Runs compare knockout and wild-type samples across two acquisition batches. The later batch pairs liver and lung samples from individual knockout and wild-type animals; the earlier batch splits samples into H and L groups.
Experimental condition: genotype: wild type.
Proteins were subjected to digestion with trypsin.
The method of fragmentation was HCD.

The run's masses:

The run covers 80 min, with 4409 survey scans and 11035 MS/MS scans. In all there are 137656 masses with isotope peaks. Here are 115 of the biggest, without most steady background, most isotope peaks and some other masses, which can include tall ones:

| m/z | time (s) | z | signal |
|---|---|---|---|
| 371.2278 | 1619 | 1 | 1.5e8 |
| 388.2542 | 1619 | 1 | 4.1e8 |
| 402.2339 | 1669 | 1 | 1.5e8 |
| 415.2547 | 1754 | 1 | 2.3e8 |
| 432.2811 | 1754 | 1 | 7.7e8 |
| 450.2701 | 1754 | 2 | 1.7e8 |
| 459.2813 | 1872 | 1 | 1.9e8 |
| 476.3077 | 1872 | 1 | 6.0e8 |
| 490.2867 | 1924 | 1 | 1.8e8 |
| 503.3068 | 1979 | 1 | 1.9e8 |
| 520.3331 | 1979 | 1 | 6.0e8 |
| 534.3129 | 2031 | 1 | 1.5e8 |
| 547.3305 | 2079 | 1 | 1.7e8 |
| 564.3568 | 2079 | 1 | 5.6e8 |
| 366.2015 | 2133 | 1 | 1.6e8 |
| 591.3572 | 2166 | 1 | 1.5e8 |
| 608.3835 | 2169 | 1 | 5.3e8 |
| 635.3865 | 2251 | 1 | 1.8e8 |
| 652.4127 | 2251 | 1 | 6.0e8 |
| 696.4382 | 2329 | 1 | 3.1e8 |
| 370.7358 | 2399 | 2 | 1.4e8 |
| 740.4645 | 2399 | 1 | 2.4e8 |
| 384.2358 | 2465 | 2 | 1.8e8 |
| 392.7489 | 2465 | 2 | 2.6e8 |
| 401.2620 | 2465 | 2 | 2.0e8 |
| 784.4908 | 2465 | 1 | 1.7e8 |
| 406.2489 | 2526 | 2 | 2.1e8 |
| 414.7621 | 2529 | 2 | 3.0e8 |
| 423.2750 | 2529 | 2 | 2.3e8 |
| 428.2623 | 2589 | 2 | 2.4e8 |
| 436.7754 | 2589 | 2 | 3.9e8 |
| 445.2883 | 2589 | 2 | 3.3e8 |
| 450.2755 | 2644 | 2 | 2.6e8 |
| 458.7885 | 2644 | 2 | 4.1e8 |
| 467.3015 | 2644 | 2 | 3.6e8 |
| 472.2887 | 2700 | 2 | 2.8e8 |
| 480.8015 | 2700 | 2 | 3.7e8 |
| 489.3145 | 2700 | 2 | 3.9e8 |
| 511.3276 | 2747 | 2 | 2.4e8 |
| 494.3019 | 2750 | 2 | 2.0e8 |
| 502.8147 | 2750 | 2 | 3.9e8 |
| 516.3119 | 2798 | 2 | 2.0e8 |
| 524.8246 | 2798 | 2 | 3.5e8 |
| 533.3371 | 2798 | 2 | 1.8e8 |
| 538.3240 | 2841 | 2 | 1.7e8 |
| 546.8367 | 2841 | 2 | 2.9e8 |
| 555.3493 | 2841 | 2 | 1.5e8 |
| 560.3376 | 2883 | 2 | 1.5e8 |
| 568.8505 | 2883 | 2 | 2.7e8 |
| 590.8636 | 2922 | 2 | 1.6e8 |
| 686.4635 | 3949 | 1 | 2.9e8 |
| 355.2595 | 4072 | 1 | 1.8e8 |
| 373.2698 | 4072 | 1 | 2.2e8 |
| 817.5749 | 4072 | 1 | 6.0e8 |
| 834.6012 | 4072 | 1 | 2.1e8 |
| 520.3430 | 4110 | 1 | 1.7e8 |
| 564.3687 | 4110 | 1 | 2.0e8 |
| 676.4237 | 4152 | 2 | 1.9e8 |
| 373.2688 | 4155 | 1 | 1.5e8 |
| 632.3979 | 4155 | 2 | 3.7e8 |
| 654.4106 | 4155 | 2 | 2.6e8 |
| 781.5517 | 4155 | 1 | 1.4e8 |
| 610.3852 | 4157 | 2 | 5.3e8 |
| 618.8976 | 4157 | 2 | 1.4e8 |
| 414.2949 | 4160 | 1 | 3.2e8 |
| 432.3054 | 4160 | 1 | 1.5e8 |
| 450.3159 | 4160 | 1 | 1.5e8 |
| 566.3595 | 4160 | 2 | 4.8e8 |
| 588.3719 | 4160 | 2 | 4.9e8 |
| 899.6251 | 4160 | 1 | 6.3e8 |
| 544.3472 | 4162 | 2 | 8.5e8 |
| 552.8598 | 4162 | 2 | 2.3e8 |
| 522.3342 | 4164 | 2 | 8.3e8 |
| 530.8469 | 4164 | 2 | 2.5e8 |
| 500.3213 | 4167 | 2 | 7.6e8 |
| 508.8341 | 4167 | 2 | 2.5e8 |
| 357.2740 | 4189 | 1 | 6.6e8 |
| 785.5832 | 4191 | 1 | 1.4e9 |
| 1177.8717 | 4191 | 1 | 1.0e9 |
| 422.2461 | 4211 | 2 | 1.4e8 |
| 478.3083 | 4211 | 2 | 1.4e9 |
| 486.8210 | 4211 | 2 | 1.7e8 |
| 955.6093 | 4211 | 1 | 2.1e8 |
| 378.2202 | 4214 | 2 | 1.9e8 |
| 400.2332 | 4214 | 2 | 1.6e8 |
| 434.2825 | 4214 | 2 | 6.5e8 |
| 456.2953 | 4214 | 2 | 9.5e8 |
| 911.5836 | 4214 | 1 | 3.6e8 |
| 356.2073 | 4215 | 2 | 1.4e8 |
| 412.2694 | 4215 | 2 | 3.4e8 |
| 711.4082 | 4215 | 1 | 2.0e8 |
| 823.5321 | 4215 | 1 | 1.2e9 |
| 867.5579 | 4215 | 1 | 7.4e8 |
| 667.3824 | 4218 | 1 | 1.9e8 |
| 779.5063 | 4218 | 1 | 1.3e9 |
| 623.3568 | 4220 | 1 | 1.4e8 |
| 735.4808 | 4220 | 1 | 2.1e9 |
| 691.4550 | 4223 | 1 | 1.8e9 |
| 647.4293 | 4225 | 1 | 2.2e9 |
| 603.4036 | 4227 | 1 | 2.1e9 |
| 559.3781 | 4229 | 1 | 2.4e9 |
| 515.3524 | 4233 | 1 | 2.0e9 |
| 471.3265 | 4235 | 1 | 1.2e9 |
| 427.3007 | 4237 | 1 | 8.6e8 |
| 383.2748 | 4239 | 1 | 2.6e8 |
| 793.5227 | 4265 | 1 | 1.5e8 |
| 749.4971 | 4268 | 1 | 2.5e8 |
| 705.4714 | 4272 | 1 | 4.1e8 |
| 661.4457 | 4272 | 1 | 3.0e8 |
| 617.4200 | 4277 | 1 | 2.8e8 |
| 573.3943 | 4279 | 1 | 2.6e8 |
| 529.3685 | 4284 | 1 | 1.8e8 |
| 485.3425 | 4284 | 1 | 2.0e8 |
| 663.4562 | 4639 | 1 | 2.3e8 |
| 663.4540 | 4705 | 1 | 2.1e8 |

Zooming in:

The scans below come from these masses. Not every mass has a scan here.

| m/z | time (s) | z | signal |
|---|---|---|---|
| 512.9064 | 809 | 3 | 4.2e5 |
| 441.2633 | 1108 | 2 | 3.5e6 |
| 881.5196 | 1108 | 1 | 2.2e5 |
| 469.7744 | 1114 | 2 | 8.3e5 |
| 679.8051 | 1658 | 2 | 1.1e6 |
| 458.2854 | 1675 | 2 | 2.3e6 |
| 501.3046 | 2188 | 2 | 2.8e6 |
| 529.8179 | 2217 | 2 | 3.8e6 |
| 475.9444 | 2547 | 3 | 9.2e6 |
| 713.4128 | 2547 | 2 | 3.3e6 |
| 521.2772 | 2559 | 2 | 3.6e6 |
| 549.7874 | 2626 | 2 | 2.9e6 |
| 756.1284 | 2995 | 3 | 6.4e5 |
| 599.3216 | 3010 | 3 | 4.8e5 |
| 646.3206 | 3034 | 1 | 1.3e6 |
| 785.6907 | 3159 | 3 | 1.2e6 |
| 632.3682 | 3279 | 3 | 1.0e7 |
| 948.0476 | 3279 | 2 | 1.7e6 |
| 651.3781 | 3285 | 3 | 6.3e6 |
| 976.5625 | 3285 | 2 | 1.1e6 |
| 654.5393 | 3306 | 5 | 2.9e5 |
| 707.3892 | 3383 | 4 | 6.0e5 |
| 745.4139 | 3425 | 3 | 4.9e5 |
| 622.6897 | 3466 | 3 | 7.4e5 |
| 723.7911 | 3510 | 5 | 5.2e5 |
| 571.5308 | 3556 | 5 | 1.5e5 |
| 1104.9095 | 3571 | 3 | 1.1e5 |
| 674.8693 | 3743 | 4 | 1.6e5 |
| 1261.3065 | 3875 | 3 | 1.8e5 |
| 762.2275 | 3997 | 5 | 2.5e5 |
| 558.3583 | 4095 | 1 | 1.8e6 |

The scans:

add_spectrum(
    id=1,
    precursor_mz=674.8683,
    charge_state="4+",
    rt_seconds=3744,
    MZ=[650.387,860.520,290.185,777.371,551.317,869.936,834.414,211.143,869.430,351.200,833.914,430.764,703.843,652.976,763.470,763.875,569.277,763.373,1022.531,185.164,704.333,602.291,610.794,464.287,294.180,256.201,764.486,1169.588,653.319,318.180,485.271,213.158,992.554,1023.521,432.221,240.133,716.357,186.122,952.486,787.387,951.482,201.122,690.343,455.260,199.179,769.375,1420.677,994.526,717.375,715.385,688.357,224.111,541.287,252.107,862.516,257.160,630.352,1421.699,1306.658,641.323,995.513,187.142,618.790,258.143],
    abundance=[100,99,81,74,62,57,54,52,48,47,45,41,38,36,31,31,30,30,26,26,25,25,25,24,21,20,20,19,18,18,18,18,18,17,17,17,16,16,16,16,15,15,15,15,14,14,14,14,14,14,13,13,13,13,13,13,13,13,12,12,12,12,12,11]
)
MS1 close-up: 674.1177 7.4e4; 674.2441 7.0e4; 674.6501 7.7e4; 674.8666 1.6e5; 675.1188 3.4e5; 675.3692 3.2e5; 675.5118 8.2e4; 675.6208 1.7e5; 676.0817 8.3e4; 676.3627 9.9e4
Matched peaks: 185.164 is int LV-CO, 201.122 is int SL, 211.143 is int PL, 213.158 is int LV, 224.111 is int NH-CO, 240.133 is int SLG-H2O, 252.107 is int NH, 258.143 is int SLG, 290.185 is a2, 294.180 is y2, 318.180 is b2, 351.200 is y3, 430.764 is y8^2, 432.221 is b3, 464.287 is y4, 541.287 is a4, 551.317 is y5, 569.277 is b4, 602.291 is b9-NH3^2, 610.794 is b9^2, 650.387 is y6, 653.319 is int YRWF, 688.357 is a5, 703.843 is b10^2, 716.357 is b5, 763.470 is y7, 769.375 is b6-H2O, 777.371 is b11^2, 787.387 is b6, 833.914 is b12^2, 834.414 is b12^2 iso1, 860.520 is y8, 869.430 is b13^2, 869.936 is b13^2 iso1
Call: [Carbamidomethyl]-FLNHFANYRWFLAVPLVSLGFK - more likely than not, 75%

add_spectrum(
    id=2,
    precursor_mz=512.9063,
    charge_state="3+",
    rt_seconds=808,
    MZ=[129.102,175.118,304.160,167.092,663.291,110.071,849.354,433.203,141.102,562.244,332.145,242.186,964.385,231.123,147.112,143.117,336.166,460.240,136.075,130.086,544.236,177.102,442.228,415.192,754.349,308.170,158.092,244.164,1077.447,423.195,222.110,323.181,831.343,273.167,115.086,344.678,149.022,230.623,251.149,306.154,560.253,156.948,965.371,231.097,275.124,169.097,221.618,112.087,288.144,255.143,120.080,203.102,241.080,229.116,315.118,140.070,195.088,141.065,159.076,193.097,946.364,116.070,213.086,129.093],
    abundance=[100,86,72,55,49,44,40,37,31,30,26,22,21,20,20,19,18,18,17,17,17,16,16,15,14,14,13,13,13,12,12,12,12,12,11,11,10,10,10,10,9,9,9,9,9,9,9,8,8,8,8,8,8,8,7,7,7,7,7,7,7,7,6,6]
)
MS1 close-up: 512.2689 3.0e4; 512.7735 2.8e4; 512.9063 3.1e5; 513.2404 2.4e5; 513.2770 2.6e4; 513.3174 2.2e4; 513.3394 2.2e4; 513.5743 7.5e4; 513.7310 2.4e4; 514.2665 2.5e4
Matched peaks: 110.071 is Imm-H, 112.087 is Imm-R-NH3, 158.092 is y1-NH3, 175.118 is y1, 203.102 is int ET-CO, 213.086 is int ET-H2O, 221.618 is b3-H2O^2, 222.110 is b3-NH3^2, 229.116 is int LD, 230.623 is b3^2, 231.097 is int ET, 251.149 is int HL, 275.124 is int HH, 304.160 is y2, 306.154 is b2-NH3, 323.181 is b2, 336.166 is b5-NH3^2, 344.678 is b5^2, 415.192 is y3-H2O, 423.195 is int HLDG, 433.203 is y3, 442.228 is b3-H2O, 460.240 is b3, 544.236 is y4-H2O, 562.244 is y4, 663.291 is y5, 831.343 is y7-H2O, 849.354 is y7, 946.364 is y8-H2O, 964.385 is y8
Call: [Carbamidomethyl]-KHHLDGETEEER - about even, 60% / KH[Carbamidomethyl]HLDGETEEER - less likely, 15%
The site of the modification is ambiguous.

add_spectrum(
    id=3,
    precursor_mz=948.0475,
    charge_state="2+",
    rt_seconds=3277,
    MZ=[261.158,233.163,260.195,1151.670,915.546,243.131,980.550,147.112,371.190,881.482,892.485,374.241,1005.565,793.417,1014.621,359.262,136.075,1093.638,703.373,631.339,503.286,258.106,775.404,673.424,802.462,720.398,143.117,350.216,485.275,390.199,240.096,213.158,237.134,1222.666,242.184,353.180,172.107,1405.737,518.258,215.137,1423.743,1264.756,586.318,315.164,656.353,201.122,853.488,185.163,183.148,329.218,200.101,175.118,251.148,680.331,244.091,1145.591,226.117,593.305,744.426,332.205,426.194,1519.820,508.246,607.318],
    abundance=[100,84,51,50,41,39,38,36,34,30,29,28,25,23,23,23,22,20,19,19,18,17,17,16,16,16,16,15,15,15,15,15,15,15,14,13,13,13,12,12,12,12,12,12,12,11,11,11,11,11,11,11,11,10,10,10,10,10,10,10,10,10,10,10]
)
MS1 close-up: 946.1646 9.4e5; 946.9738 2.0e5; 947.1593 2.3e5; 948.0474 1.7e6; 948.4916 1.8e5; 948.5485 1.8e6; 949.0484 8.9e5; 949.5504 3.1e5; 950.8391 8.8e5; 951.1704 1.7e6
Matched peaks: 147.112 is y1, 185.163 is int VL-CO, 201.122 is int SL, 213.158 is int VL, 215.137 is int LE-CO, 233.163 is a2, 237.134 is int HV, 240.096 is int EQ-H2O, 242.184 is y2-H2O, 243.131 is int LE, 244.091 is int EN, 251.148 is int IH, 258.106 is int EQ, 260.195 is y2, 261.158 is b2, 315.164 is int NSL, 350.216 is int IHV, 353.180 is int LEQ-H2O, 359.262 is y3, 371.190 is int LEQ, 374.241 is b3, 390.199 is int FLE, 485.275 is b4-H2O, 503.286 is b4, 508.246 is int EQIH, 518.258 is int FLEQ, 631.339 is b5, 673.424 is y6, 703.373 is b12-H2O^2, 744.426 is b6, 802.462 is y7, 853.488 is a7, 881.482 is b7, 915.546 is y8, 980.550 is b8, 1014.621 is y9, 1093.638 is b9, 1151.670 is y10, 1222.666 is b10, 1264.756 is y11, 1405.737 is b12-H2O, 1423.743 is b12, 1519.820 is b13-NH3
Call: LFLEQIHVLENSLVLK - almost certain, 99%

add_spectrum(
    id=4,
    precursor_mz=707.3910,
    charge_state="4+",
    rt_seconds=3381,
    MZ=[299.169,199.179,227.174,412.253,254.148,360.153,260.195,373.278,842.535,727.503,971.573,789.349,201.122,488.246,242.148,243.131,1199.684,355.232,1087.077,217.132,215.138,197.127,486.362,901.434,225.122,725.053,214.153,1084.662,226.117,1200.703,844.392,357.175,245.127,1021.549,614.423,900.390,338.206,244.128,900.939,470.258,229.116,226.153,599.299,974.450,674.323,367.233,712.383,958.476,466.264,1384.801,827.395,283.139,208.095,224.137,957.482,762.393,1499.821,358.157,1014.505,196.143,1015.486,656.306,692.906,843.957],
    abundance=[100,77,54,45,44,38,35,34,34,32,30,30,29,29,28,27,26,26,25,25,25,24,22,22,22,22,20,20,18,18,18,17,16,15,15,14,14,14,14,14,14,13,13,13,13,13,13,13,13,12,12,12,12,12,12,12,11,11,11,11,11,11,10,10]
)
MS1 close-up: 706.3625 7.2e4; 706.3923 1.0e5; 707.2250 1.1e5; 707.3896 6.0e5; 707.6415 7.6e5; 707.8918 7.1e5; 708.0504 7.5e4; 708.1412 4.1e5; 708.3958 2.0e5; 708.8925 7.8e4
Matched peaks: 260.195 is y2, 299.169 is b2, 355.232 is int QLL, 357.175 is int DLQ, 358.157 is int DLE, 360.153 is int PFD, 373.278 is y3, 412.253 is b3, 470.258 is int DLQI, 486.362 is y4, 488.246 is int PFDK, 614.423 is y5, 674.323 is int PFDKW, 692.906 is y12^2, 725.053 is y18^3, 727.503 is y6, 789.349 is int PFDKWD, 842.535 is y7, 971.573 is y8, 1084.662 is y9, 1087.077 is y18^2, 1199.684 is y10, 1384.801 is y12, 1499.821 is y13
Call: [Carbamidomethyl]-LQLLEPFDKWDGKDLEDLQILIK - more likely than not, 65%

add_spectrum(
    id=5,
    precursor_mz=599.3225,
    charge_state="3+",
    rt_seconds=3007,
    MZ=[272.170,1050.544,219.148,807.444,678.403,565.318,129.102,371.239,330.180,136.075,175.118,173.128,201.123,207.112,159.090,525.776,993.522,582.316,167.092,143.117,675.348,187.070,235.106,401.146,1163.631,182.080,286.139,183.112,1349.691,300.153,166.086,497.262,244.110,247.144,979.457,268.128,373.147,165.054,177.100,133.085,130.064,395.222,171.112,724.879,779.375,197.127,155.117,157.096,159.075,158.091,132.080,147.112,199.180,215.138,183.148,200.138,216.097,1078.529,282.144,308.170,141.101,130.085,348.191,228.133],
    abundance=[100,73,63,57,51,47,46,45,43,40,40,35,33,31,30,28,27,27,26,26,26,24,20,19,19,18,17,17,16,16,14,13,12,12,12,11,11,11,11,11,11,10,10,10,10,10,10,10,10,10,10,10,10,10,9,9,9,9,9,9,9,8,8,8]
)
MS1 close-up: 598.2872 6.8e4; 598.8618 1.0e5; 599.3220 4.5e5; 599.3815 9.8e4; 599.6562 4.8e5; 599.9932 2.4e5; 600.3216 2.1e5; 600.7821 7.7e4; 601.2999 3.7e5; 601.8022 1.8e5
Matched peaks: 129.102 is int VG-CO, 143.117 is int LG-CO, 157.096 is int VG, 158.091 is y1-NH3, 159.075 is int GE-CO, 159.090 is Imm-W, 171.112 is int LG, 173.128 is a2, 175.118 is y1, 183.112 is b2-H2O, 187.070 is int GE, 197.127 is int VP, 201.123 is b2, 207.112 is int SF-CO, 219.148 is int FV-CO, 235.106 is int SF, 247.144 is int FV, 268.128 is int VGE-H2O, 272.170 is y2, 282.144 is int GEL-H2O, 286.139 is int VGE, 300.153 is int GEL, 308.170 is int LH[Carbamidomethyl], 330.180 is b3-H2O, 348.191 is b3, 371.239 is y3, 373.147 is int GWE, 395.222 is y6-H2O^2, 497.262 is y7^2, 525.776 is y8^2, 565.318 is y4, 582.316 is y9^2, 675.348 is y11^2, 678.403 is y5, 724.879 is y12^2, 807.444 is y6, 993.522 is y7, 1050.544 is y8, 1163.631 is y9, 1349.691 is y11
Call: LSFVGELGWELH[Carbamidomethyl]VPR - highly likely, 90%

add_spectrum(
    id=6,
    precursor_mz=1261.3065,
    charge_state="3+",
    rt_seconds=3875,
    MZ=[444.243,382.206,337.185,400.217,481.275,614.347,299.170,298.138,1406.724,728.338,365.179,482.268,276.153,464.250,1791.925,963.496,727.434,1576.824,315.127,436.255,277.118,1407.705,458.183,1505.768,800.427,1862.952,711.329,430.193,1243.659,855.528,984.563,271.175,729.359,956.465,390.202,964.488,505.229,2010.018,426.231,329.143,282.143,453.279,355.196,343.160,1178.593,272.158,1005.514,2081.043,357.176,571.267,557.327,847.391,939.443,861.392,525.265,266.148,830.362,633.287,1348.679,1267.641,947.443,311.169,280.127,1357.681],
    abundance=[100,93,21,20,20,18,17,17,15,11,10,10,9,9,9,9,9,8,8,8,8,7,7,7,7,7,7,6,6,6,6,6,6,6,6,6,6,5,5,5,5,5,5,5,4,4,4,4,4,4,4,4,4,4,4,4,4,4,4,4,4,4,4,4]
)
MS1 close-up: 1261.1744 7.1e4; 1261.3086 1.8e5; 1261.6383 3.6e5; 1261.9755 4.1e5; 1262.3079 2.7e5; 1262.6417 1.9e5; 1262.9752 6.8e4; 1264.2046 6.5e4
Matched peaks: 271.175 is a3, 272.158 is int GLT, 276.153 is y2, 277.118 is int FE, 280.127 is int PAE-H2O, 298.138 is int PAE, 299.170 is b3, 315.127 is int NEA, 329.143 is int VND, 343.160 is int NDI, 357.176 is int EIN, 382.206 is b4-H2O, 390.202 is int IFE, 400.217 is b4, 426.231 is y4-H2O, 430.193 is int TVND, 444.243 is y4, 458.183 is int NDID, 481.275 is b5-H2O, 505.229 is int DIFE, 557.327 is y5, 614.347 is y6, 711.329 is b7-NH3, 727.434 is y7, 855.528 is y8, 939.443 is b9-NH3, 956.465 is b9, 984.563 is y9, 1005.514 is y18^2, 1243.659 is y11, 1348.679 is y24-NH3^2, 1406.724 is y12, 1576.824 is y14, 1791.925 is y16, 1862.952 is y17, 2010.018 is y18, 2081.043 is y19
Call: [Carbamidomethyl]-AGLTVNDIDIFEINEAFASQAVYC[Carbamidomethyl]VEKLGIPAEK - about even, 60%

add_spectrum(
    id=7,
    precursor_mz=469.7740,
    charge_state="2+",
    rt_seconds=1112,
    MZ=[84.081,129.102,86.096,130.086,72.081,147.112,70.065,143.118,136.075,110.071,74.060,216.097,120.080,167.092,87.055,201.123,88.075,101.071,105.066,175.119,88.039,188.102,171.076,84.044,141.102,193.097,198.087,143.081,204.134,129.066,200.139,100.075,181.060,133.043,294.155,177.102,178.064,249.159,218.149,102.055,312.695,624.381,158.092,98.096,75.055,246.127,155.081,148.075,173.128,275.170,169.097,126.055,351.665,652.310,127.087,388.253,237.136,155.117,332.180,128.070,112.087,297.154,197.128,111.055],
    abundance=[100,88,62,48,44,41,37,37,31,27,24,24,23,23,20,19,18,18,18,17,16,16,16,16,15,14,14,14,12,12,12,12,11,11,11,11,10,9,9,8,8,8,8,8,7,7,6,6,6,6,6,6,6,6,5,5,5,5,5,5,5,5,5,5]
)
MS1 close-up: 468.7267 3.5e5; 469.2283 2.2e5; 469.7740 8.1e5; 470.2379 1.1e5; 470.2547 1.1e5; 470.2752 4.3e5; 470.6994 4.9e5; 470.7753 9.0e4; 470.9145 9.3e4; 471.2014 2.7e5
Matched peaks: 72.081 is Imm-V, 74.060 is Imm-T, 84.081 is Imm-K-NH3, 86.096 is Imm-L/I, 87.055 is a1, 110.071 is Imm-H, 129.102 is y1-H2O, 130.086 is y1-NH3, 147.112 is y1, 188.102 is a2, 198.087 is b2-H2O, 200.139 is y2-H2O, 201.123 is y2-NH3, 216.097 is b2, 218.149 is y2, 297.154 is b3-H2O, 312.695 is y5^2, 624.381 is y5
Call: NTVH[Carbamidomethyl]VLAK - about even, 50%

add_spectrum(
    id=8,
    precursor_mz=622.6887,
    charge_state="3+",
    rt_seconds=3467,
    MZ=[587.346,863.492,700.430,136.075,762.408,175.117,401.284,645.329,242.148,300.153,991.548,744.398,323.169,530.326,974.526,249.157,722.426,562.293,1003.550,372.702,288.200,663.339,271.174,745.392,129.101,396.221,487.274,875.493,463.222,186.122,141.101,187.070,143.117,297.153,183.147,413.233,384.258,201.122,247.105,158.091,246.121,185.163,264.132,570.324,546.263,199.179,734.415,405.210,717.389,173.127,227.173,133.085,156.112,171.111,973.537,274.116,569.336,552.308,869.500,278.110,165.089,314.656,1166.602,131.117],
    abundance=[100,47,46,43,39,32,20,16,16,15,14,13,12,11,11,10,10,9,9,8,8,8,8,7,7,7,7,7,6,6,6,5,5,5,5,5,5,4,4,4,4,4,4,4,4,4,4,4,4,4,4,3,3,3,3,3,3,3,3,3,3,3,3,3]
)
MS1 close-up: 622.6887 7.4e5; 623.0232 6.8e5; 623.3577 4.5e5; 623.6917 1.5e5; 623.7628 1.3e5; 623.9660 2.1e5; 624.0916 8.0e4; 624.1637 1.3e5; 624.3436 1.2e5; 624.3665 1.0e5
Matched peaks: 136.075 is Imm-Y, 143.117 is int IG-CO, 158.091 is y1-NH3, 171.111 is int IG, 173.127 is int VT-CO, 175.117 is y1, 186.122 is b1, 187.070 is int GE, 199.179 is int LL-CO, 201.122 is int VT, 227.173 is int LL, 242.148 is int IQ, 271.174 is y2-NH3, 278.110 is int YN, 288.200 is y2, 300.153 is int IGE, 323.169 is b5-H2O^2, 372.702 is b6-H2O^2, 384.258 is y3-NH3, 401.284 is y3, 405.210 is int IQY, 413.233 is int IGEL, 463.222 is b3, 487.274 is y8-H2O^2, 530.326 is y4, 562.293 is b4, 569.336 is y5-H2O, 570.324 is y5-NH3, 587.346 is y5, 645.329 is b5-H2O, 663.339 is b5, 700.430 is y6, 734.415 is a6, 744.398 is b6-H2O, 762.408 is b6, 863.492 is y7, 875.493 is b7, 973.537 is y8-H2O, 974.526 is y8-NH3, 991.548 is y8, 1003.550 is b8, 1166.602 is b9
Call: [Carbamidomethyl]-KYNVTVIQYIGELLR - highly likely, 85%

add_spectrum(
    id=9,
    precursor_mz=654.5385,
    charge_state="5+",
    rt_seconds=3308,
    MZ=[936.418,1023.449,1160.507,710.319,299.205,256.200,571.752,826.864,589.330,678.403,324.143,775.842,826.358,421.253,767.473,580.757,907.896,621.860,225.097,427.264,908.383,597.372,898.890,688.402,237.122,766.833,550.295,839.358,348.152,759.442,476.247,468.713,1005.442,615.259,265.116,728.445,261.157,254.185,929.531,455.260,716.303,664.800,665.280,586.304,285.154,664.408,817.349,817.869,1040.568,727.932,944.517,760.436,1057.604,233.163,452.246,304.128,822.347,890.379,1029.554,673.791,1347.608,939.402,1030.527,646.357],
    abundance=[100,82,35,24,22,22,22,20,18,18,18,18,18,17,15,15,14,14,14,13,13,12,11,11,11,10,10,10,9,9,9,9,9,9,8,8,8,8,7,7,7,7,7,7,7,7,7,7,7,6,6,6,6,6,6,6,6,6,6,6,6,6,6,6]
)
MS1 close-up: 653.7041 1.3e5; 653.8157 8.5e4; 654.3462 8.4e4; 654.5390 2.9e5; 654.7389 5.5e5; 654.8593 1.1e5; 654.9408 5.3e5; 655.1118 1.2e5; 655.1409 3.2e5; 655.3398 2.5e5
Matched peaks: 225.097 is int HS, 237.122 is int YT-CO, 265.116 is int YT, 299.205 is b2, 324.143 is int WH, 348.152 is int FAE, 421.253 is y3, 427.264 is b3, 468.713 is y7^2, 476.247 is int KFAE, 550.295 is y4, 571.752 is y9-H2O^2, 580.757 is y9^2, 597.372 is b5, 621.860 is b11^2, 665.280 is y10-NH3^2, 673.791 is y10^2, 678.403 is b12^2, 710.319 is y5, 727.932 is b13^2, 766.833 is y12-H2O^2, 767.473 is b7, 775.842 is y12^2, 822.347 is y6-NH3, 826.358 is y13^2, 826.864 is y13^2 iso1, 839.358 is y6, 898.890 is y14-H2O^2, 907.896 is y14^2, 936.418 is y7, 1005.442 is y8-H2O, 1023.449 is y8, 1160.507 is y9
Call: [Carbamidomethyl]-IKQGLGLKFAELVYTGFWHSPEC[Carbamidomethyl]EFVR - more likely than not, 75%

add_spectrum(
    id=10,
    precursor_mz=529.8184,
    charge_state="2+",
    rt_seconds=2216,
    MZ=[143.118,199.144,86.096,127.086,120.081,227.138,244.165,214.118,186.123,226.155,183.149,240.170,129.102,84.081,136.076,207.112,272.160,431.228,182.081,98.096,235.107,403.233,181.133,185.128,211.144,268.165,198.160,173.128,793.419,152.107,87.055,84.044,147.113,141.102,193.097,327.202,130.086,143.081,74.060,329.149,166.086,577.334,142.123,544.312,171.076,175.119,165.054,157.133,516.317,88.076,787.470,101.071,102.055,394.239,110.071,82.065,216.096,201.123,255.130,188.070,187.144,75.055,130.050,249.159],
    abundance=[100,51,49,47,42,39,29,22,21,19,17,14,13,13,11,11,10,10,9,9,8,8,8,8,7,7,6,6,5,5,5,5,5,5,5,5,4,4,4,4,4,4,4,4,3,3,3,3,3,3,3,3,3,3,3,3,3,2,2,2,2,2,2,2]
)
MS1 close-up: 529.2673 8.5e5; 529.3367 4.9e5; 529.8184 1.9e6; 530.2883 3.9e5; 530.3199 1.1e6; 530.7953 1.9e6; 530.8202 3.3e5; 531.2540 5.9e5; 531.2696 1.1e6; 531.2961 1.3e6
Matched peaks: 74.060 is Imm-T, 84.081 is Imm-K-NH3, 86.096 is Imm-L/I, 129.102 is y1-H2O, 130.086 is y1-NH3, 136.076 is Imm-Y, 143.118 is a1, 147.113 is y1, 226.155 is y2-H2O, 227.138 is y2-NH3, 244.165 is y2, 268.165 is int PIG, 272.160 is b2, 394.239 is y7^2, 431.228 is int PIGY, 544.312 is int PIGYI, 577.334 is y5, 787.470 is y7
Call: [Carbamidomethyl]-LTPIGYIPK - about even, 45%

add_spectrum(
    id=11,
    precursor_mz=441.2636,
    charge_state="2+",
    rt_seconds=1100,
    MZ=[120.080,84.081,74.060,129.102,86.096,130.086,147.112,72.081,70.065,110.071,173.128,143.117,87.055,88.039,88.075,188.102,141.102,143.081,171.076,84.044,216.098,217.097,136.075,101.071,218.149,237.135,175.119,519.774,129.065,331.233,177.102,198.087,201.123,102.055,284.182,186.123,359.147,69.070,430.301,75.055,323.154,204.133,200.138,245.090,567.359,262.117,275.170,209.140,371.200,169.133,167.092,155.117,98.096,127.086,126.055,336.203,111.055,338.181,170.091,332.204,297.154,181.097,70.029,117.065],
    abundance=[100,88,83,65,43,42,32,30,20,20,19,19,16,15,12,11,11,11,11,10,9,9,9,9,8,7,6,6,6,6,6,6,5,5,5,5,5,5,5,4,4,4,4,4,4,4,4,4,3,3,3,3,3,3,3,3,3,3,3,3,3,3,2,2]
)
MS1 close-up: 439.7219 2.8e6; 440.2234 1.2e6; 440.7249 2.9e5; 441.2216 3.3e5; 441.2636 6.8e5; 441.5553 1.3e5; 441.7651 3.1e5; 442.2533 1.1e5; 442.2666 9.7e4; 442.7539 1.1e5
Matched peaks: 72.081 is Imm-V, 74.060 is Imm-T, 84.081 is Imm-K-NH3, 86.096 is Imm-L/I, 87.055 is a1, 110.071 is Imm-H, 129.102 is y1-H2O, 130.086 is y1-NH3, 147.112 is y1, 188.102 is a2, 198.087 is b2-H2O, 200.138 is y2-H2O, 201.123 is y2-NH3, 216.098 is b2, 218.149 is y2, 284.182 is y5^2, 297.154 is b3-H2O, 331.233 is y3, 336.203 is int VHV, 338.181 is int TVH, 430.301 is y4, 567.359 is y5
Call: NTVHVLAK - almost certain, 99%

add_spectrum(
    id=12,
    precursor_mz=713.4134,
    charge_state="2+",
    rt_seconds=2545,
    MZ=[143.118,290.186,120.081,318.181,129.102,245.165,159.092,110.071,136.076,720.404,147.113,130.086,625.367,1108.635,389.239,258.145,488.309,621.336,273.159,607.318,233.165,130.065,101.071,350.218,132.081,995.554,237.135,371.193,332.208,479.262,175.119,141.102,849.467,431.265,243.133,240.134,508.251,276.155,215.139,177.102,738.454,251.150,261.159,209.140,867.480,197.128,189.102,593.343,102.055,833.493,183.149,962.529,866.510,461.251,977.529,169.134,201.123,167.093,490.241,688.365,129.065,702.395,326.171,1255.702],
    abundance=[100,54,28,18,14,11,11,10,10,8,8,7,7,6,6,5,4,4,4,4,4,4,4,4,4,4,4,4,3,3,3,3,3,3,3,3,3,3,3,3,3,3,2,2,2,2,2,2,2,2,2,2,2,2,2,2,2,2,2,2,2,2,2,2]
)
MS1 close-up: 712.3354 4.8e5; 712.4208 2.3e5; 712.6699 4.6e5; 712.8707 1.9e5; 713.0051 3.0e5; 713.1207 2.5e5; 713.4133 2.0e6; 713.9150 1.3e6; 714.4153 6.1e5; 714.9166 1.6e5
Matched peaks: 101.071 is Imm-Q, 102.055 is Imm-E, 110.071 is Imm-H, 120.081 is Imm-F, 129.102 is y1-H2O, 130.086 is y1-NH3, 143.118 is a1, 147.113 is y1, 209.140 is int HV-CO, 215.139 is int LE-CO, 233.165 is int FL-CO, 237.135 is int HV, 243.133 is int LE, 251.150 is int IH, 258.145 is y2-H2O, 261.159 is int FL, 276.155 is y2, 290.186 is a2, 318.181 is b2, 350.218 is int IHV, 371.193 is int LEQ, 389.239 is y3, 431.265 is b3, 479.262 is int HVLE, 488.309 is y4, 508.251 is int EQIH, 625.367 is y5, 688.365 is b5, 738.454 is y6, 866.510 is y7, 995.554 is y8, 1108.635 is y9, 1255.702 is y10
Call: [Carbamidomethyl]-LFLEQIHVLEK - highly likely, 90%

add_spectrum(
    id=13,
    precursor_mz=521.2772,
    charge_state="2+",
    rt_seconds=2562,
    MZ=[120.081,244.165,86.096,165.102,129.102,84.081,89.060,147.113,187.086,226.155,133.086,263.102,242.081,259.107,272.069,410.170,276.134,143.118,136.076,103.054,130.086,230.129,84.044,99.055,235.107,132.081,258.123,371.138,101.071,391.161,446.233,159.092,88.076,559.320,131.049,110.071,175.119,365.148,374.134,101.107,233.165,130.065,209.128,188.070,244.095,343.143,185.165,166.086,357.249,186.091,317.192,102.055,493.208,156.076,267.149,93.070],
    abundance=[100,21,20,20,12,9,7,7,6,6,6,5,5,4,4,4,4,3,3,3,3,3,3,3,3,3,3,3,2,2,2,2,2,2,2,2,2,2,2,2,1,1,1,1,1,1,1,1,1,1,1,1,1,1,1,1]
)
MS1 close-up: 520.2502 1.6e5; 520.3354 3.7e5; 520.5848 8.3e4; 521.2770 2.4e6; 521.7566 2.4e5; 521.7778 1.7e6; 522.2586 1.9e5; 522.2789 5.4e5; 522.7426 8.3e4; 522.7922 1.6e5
Matched peaks: 84.044 is Imm-Q-NH3, 84.081 is Imm-K-NH3, 86.096 is Imm-L/I, 101.071 is Imm-Q, 101.107 is Imm-K, 120.081 is Imm-F, 129.102 is y1-H2O, 130.086 is y1-NH3, 147.113 is y1, 226.155 is y2-H2O, 235.107 is int DF-CO, 244.165 is y2, 258.123 is b2-H2O, 259.107 is b2-NH3, 263.102 is int DF, 276.134 is b2, 357.249 is y3, 374.134 is b3-NH3, 391.161 is b3, 410.170 is int DFF
Call: FQDFFIPK - highly likely, 95%

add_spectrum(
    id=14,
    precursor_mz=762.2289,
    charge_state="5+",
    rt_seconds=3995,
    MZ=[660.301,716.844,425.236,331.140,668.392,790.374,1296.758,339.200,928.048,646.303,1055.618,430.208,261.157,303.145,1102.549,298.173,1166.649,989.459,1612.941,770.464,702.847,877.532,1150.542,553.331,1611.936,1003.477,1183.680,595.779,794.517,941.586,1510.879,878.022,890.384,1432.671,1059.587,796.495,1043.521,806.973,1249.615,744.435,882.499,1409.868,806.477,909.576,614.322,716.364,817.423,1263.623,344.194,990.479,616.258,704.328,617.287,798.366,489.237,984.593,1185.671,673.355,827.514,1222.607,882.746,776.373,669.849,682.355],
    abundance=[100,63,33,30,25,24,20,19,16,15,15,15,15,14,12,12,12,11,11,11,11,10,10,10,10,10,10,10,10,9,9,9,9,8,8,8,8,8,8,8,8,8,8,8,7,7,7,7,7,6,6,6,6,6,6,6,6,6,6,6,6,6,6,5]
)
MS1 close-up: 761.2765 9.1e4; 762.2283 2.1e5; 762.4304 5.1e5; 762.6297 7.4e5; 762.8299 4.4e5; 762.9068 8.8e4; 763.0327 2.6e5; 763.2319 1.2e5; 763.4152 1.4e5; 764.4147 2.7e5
Matched peaks: 261.157 is int LF, 303.145 is a2, 331.140 is b2, 425.236 is int PLVD, 430.208 is b3, 553.331 is y5-H2O, 595.779 is b10^2, 660.301 is b11^2, 668.392 is y6, 716.844 is b12^2, 770.464 is y13^2, 790.374 is b13^2, 796.495 is y7, 798.366 is b7-H2O, 877.532 is y15^2, 909.576 is y8, 928.048 is y16^2, 984.593 is y17^2, 1043.521 is b9, 1432.671 is b12
Call: [Carbamidomethyl]-IC[Carbamidomethyl]VGESLARM[Oxidation]ELFLFLTTILQNFKLKPLVDPK - about even, 40%

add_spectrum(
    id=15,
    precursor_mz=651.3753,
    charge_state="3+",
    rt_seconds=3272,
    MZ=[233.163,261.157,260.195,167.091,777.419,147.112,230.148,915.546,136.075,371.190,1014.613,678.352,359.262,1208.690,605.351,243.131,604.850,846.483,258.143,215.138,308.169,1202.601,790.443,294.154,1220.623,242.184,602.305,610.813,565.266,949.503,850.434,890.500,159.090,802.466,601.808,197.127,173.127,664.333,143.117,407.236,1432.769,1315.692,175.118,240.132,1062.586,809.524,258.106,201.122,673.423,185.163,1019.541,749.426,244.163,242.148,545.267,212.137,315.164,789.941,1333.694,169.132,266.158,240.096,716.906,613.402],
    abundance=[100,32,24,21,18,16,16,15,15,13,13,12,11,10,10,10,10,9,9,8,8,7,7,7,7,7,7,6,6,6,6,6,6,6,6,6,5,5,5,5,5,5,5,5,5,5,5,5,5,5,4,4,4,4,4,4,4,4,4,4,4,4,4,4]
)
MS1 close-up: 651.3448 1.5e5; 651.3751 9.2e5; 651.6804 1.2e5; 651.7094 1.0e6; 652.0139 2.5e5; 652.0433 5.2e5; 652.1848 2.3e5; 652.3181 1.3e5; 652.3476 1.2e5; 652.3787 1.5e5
Compared with scan 3, this peptide measures about 57.02 Da heavier. Recurring here: scan 3's b2, y1, y2, y3, y6, y7, y8 and y9. Shifted by that mass: that scan's y10 to 1208.690.
Matched peaks: 147.112 is y1, 173.127 is int SL-CO, 201.122 is int SL, 215.138 is int LE-CO, 233.163 is a2, 240.096 is int EQ-H2O, 242.148 is int QI, 242.184 is y2-H2O, 243.131 is int LE, 258.106 is int EQ, 260.195 is y2, 261.157 is b2, 266.158 is int H[Carbamidomethyl]V-CO, 294.154 is int H[Carbamidomethyl]V, 308.169 is int IH[Carbamidomethyl], 315.164 is int NSL, 359.262 is y3, 371.190 is int LEQ, 407.236 is int IH[Carbamidomethyl]V, 565.266 is int EQIH[Carbamidomethyl], 604.850 is y10^2, 605.351 is y10^2 iso1, 673.423 is y6, 716.906 is y12-NH3^2, 789.941 is y13^2, 790.443 is y13^2 iso1, 802.466 is y7, 846.483 is y14^2, 915.546 is y8, 1014.613 is y9, 1208.690 is y10
Call: LFLEQIH[Carbamidomethyl]VLENSLVLK - highly likely, 90%

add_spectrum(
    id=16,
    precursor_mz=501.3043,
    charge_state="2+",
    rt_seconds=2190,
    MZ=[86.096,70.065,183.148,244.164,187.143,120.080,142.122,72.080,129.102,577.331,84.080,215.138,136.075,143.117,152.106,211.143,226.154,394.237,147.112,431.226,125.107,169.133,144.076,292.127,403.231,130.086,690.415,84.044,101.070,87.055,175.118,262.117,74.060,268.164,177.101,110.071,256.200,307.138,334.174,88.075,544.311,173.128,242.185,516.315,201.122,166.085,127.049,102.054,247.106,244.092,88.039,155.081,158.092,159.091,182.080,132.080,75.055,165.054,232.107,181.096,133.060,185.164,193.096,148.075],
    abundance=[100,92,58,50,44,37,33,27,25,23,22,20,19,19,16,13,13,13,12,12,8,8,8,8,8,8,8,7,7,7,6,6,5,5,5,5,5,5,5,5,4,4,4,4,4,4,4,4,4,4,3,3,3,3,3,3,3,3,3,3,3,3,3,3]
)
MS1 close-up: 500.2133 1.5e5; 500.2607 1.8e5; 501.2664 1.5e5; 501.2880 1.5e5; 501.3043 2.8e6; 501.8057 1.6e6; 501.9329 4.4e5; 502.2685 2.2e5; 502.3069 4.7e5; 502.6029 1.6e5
Matched peaks: 70.065 is Imm-P, 74.060 is Imm-T, 84.080 is Imm-K-NH3, 86.096 is Imm-L/I, 129.102 is y1-H2O, 130.086 is y1-NH3, 136.075 is Imm-Y, 147.112 is y1, 183.148 is int PI-CO, 187.143 is a2, 211.143 is int PI, 215.138 is b2, 226.154 is y2-H2O, 244.164 is y2, 268.164 is int PIG, 334.174 is int IGY, 394.237 is y7^2, 431.226 is int PIGY, 544.311 is int PIGYI, 577.331 is y5, 690.415 is y6
Call: LTPIGYIPK - almost certain, 98%

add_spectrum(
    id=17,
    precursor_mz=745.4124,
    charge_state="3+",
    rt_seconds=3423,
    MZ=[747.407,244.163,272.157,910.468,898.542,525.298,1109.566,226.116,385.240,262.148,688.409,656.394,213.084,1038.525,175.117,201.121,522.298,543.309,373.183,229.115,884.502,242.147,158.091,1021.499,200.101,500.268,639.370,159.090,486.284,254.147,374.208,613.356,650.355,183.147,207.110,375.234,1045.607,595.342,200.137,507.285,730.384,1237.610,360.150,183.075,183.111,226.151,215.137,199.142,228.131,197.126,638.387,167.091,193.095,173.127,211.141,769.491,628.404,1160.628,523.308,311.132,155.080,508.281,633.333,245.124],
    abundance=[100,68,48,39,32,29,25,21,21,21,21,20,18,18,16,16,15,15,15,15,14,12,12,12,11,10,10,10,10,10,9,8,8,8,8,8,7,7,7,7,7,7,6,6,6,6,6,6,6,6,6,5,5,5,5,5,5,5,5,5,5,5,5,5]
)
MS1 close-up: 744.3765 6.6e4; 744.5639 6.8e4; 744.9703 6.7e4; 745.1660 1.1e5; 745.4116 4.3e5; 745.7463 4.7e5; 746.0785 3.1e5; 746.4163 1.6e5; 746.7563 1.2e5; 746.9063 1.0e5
Matched peaks: 158.091 is y1-NH3, 173.127 is int IS-CO, 175.117 is y1, 183.111 is int IS-H2O, 197.126 is int LT-H2O, 200.101 is int QA, 201.121 is int IS, 215.137 is int LT, 226.116 is int PQ, 229.115 is int LD, 242.147 is int LQ, 244.163 is a2, 245.124 is y2-NH3, 254.147 is b2-H2O, 262.148 is y2, 272.157 is b2, 373.183 is int PQF, 374.208 is y6^2, 375.234 is y3, 385.240 is b3, 486.284 is b4, 522.298 is y4, 525.298 is b5-H2O, 543.309 is b5, 633.333 is y5-NH3, 638.387 is b6-H2O, 650.355 is y5, 656.394 is b6, 730.384 is y6-NH3, 747.407 is y6, 884.502 is b8, 910.468 is y7, 1021.499 is y8-NH3, 1038.525 is y8, 1109.566 is y9, 1237.610 is y10
Call: [Carbamidomethyl]-TLLTGLLDLQAQYPQFISR - more likely than not, 70%

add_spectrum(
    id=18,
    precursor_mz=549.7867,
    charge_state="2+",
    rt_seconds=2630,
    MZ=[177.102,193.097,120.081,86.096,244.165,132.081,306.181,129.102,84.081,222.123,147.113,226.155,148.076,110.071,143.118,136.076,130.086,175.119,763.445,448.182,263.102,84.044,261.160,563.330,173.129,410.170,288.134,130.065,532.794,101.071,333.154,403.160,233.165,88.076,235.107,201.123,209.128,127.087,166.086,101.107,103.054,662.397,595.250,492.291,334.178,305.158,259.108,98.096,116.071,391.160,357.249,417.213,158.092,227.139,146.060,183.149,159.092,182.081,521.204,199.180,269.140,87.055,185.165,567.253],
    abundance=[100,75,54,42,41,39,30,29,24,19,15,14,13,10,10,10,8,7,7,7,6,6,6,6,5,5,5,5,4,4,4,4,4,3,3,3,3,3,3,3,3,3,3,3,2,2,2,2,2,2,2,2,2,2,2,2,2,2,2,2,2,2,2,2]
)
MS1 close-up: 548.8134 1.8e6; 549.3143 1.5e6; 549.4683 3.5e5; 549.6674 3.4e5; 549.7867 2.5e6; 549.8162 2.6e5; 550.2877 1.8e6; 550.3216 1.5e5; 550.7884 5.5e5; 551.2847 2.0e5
Compared with scan 13, the neutral mass is about 57.02 Da heavier. Shared peaks include scan 13's y1, y2 and y3. Moved by the same mass: that scan's b2 to 333.154, b3 to 448.182.
Matched peaks: 84.044 is Imm-Q-NH3, 84.081 is Imm-K-NH3, 86.096 is Imm-L/I, 101.071 is Imm-Q, 101.107 is Imm-K, 120.081 is Imm-F, 129.102 is y1-H2O, 130.086 is y1-NH3, 147.113 is y1, 177.102 is a1, 226.155 is y2-H2O, 227.139 is y2-NH3, 233.165 is int FI-CO, 235.107 is int DF-CO, 244.165 is y2, 261.160 is int FI, 263.102 is int DF, 305.158 is a2, 333.154 is b2, 357.249 is y3, 391.160 is int QDF, 410.170 is int DFF, 448.182 is b3, 567.253 is a4, 595.250 is b4
Call: [Carbamidomethyl]-FQDFFIPK - more likely than not, 75%

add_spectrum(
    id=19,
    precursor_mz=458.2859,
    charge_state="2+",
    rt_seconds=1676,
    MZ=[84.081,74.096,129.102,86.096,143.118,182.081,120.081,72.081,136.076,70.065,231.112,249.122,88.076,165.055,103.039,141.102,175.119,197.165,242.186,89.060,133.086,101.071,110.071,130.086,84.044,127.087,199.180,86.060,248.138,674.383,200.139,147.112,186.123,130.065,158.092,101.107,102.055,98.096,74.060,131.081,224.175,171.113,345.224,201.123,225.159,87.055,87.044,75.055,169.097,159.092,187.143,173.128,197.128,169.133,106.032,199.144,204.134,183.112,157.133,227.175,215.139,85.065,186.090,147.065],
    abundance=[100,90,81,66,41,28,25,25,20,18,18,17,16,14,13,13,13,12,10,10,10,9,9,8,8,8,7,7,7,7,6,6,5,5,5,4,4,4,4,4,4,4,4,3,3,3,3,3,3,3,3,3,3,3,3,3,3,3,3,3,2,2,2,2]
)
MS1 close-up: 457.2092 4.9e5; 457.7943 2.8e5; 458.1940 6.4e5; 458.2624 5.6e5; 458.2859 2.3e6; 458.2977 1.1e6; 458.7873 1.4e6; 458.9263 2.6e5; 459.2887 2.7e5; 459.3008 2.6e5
Matched peaks: no ion series assigned
Call: no confident match

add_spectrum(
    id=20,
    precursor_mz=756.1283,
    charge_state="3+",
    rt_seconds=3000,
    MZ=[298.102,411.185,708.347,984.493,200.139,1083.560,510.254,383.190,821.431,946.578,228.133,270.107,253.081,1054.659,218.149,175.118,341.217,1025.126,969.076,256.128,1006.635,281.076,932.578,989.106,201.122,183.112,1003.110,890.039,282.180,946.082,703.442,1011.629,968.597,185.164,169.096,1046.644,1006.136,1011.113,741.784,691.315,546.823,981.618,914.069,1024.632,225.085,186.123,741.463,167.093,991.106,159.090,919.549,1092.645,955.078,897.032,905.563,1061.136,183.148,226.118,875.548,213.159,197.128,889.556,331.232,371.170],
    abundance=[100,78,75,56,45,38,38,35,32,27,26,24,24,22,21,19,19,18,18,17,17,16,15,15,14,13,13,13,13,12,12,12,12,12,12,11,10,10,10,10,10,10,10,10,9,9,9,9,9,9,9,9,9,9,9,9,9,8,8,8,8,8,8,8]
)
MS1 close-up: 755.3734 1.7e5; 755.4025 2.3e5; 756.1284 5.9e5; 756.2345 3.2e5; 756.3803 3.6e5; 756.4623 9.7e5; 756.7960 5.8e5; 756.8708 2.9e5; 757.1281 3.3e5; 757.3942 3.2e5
Matched peaks: 200.139 is y2-H2O, 201.122 is y2-NH3, 218.149 is y2, 228.133 is a2, 256.128 is b2, 331.232 is y3, 703.442 is y19^3, 875.548 is b8-H2O, 905.563 is y16-NH3^2, 914.069 is y16^2, 968.597 is b17^2, 1006.136 is y18^2, 1006.635 is y18^2 iso1, 1025.126 is b18^2, 1054.659 is y19^2
Call: [Carbamidomethyl]-TPALIALRYQLQRGVVVLAK - less likely, 30%

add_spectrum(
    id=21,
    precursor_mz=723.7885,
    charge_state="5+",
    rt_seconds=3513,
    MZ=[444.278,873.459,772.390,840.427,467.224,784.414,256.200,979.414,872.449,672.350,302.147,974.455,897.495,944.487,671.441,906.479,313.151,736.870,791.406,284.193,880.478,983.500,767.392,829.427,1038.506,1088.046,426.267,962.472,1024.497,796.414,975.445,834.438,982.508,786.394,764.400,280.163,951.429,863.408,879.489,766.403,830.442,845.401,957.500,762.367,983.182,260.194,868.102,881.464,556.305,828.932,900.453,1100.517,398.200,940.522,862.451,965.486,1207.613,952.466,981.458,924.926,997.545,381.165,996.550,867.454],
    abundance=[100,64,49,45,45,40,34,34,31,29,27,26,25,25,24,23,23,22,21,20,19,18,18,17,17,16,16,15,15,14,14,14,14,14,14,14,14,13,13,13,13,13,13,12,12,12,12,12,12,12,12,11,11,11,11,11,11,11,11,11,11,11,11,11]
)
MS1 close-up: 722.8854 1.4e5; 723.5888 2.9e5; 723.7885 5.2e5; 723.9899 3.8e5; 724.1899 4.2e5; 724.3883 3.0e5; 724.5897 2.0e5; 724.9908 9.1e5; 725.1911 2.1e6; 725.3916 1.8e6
Matched peaks: 260.194 is y2, 398.200 is int PGDK, 426.267 is y4-H2O, 444.278 is y4, 556.305 is b6, 671.441 is y6, 672.350 is y12^2, 736.870 is y13^2, 766.403 is b8-H2O, 767.392 is b8-NH3, 772.390 is y14^2, 784.414 is b8, 791.406 is y22^3, 828.932 is y15^2, 829.427 is y15^2 iso1, 840.427 is y23^3, 872.449 is y16^2, 873.459 is y24^3, 879.489 is b9-H2O, 880.478 is b9-NH3, 897.495 is b9, 906.479 is y25^3, 982.508 is y27^3
Call: LGANSLLDLVVFGRAC[Carbamidomethyl]ALSIAESC[Carbamidomethyl]RPGDKVPSIK selected as M+1 - highly likely, 90%

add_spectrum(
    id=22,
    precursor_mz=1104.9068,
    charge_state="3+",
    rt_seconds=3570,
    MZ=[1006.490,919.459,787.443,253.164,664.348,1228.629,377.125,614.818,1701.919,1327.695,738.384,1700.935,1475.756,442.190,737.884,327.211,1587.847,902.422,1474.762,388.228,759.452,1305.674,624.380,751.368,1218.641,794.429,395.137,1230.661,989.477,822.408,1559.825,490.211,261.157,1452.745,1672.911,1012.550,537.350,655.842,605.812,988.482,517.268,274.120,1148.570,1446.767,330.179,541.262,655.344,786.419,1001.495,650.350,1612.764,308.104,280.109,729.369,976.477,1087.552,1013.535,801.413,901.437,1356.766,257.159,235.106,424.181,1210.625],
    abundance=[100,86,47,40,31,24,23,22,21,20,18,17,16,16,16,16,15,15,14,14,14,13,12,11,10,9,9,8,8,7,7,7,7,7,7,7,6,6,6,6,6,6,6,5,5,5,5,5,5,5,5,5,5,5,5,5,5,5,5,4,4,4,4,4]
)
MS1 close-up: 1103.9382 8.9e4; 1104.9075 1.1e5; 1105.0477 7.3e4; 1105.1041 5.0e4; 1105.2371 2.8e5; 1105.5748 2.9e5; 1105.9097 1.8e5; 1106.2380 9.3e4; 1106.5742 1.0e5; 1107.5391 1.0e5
Matched peaks: 235.106 is int FS, 257.159 is y2-NH3, 261.157 is int FL, 274.120 is int IC[Carbamidomethyl], 280.109 is int C[Carbamidomethyl]F-CO, 308.104 is int C[Carbamidomethyl]F, 327.211 is b2, 377.125 is int C[Carbamidomethyl]FS-H2O, 388.228 is y3, 395.137 is int C[Carbamidomethyl]FS, 442.190 is int PQTD, 517.268 is y4, 537.350 is b4, 541.262 is int PQTDV, 605.812 is b10-H2O^2, 614.818 is b10^2, 624.380 is b5, 655.344 is b11-H2O^2, 655.842 is b11-NH3^2, 729.369 is b12-NH3^2, 737.884 is b12^2, 738.384 is b12^2 iso1, 751.368 is y6, 759.452 is a6, 787.443 is b6, 794.429 is b13^2, 822.408 is y7, 919.459 is y8, 988.482 is y9-H2O, 1006.490 is y9, 1012.550 is b8, 1087.552 is y10-H2O, 1210.625 is b10-H2O, 1218.641 is y11, 1228.629 is b10, 1305.674 is y12, 1327.695 is b11, 1446.767 is a12, 1452.745 is y13, 1474.762 is b12, 1475.756 is b12 iso1, 1587.847 is b13, 1612.764 is y14, 1700.935 is b14
Call: [Carbamidomethyl]-LRPLSYPQTDVFLIC[Carbamidomethyl]FSLVSPASFENVR - about even, 55%

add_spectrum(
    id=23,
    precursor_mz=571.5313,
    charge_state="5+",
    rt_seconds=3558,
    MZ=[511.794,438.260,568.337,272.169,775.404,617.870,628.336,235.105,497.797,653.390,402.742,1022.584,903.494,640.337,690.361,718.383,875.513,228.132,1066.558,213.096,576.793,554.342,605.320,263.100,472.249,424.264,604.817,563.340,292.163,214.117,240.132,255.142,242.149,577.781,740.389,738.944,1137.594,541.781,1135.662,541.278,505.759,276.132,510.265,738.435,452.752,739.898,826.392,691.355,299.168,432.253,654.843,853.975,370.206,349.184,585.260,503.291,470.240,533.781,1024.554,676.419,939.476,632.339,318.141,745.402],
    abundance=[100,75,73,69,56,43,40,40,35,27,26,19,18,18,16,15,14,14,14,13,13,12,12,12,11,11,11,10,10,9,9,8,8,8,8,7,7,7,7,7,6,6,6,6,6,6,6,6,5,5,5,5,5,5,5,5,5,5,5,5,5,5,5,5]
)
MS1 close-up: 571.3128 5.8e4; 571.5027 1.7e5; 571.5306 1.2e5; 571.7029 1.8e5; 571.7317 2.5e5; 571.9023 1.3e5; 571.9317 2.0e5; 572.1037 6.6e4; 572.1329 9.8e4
Matched peaks: 214.117 is int AAA, 228.132 is int GVA, 235.105 is int AY, 242.149 is int IAG, 255.142 is y2-NH3, 272.169 is y2, 276.132 is int GAF, 292.163 is int YK, 299.168 is int GVAA, 402.742 is b7^2, 438.260 is b8^2, 472.249 is y4, 510.265 is int AYKF, 511.794 is b9^2, 533.781 is y9^2, 563.340 is b4, 568.337 is b10^2, 604.817 is y11^2, 605.320 is y11^2 iso1, 617.870 is b11^2, 628.336 is y6, 640.337 is y12^2, 653.390 is b12^2, 676.419 is b5, 718.383 is y14^2, 738.435 is b14^2, 775.404 is y7, 875.513 is b8, 903.494 is y8, 1022.584 is b9, 1066.558 is y9, 1135.662 is b10, 1137.594 is y10
Call: LRVH[Carbamidomethyl]IAGAFIVALGVAAAYKFGVAEPR - less likely, 35% / [Carbamidomethyl]-LRVHIAGAFIVALGVAAAYKFGVAEPR - less likely, 20%
The site of the modification is ambiguous.

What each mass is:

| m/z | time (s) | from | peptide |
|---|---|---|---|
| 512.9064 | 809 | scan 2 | [Carbamidomethyl]-KHHLDGETEEER (uncertain) |
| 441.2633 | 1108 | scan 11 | NTVHVLAK |
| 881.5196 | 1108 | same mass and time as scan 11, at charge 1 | NTVHVLAK |
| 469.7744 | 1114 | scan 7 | NTVH[Carbamidomethyl]VLAK (only a guess) |
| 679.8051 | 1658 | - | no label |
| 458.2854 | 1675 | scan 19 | no label |
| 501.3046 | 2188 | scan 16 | LTPIGYIPK |
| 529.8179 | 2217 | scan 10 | [Carbamidomethyl]-LTPIGYIPK (only a guess) |
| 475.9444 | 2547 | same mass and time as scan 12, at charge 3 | [Carbamidomethyl]-LFLEQIHVLEK |
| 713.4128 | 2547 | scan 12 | [Carbamidomethyl]-LFLEQIHVLEK |
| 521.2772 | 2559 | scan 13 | FQDFFIPK |
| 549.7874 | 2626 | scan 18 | [Carbamidomethyl]-FQDFFIPK (uncertain) |
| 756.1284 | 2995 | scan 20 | [Carbamidomethyl]-TPALIALRYQLQRGVVVLAK (only a guess) |
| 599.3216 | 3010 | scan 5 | LSFVGELGWELH[Carbamidomethyl]VPR |
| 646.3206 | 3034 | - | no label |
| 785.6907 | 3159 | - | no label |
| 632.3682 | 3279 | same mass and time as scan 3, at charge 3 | LFLEQIHVLENSLVLK |
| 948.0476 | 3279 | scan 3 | LFLEQIHVLENSLVLK |
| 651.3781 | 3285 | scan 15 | LFLEQIH[Carbamidomethyl]VLENSLVLK |
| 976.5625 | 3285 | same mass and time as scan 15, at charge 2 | LFLEQIH[Carbamidomethyl]VLENSLVLK |
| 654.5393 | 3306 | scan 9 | [Carbamidomethyl]-IKQGLGLKFAELVYTGFWHSPEC[Carbamidomethyl]EFVR (uncertain) |
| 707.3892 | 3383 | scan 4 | [Carbamidomethyl]-LQLLEPFDKWDGKDLEDLQILIK (uncertain) |
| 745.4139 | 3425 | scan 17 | [Carbamidomethyl]-TLLTGLLDLQAQYPQFISR (uncertain) |
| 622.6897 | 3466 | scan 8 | [Carbamidomethyl]-KYNVTVIQYIGELLR |
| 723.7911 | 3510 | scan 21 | LGANSLLDLVVFGRAC[Carbamidomethyl]ALSIAESC[Carbamidomethyl]RPGDKVPSIK selected as M+1 |
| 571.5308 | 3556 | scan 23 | LRVH[Carbamidomethyl]IAGAFIVALGVAAAYKFGVAEPR (only a guess) |
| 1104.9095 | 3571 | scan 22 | [Carbamidomethyl]-LRPLSYPQTDVFLIC[Carbamidomethyl]FSLVSPASFENVR (uncertain) |
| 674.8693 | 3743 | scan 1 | [Carbamidomethyl]-FLNHFANYRWFLAVPLVSLGFK (uncertain) |
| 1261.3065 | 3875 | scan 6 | [Carbamidomethyl]-AGLTVNDIDIFEINEAFASQAVYC[Carbamidomethyl]VEKLGIPAEK (uncertain) |
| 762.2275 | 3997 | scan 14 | [Carbamidomethyl]-IC[Carbamidomethyl]VGESLARM[Oxidation]ELFLFLTTILQNFKLKPLVDPK (only a guess) |
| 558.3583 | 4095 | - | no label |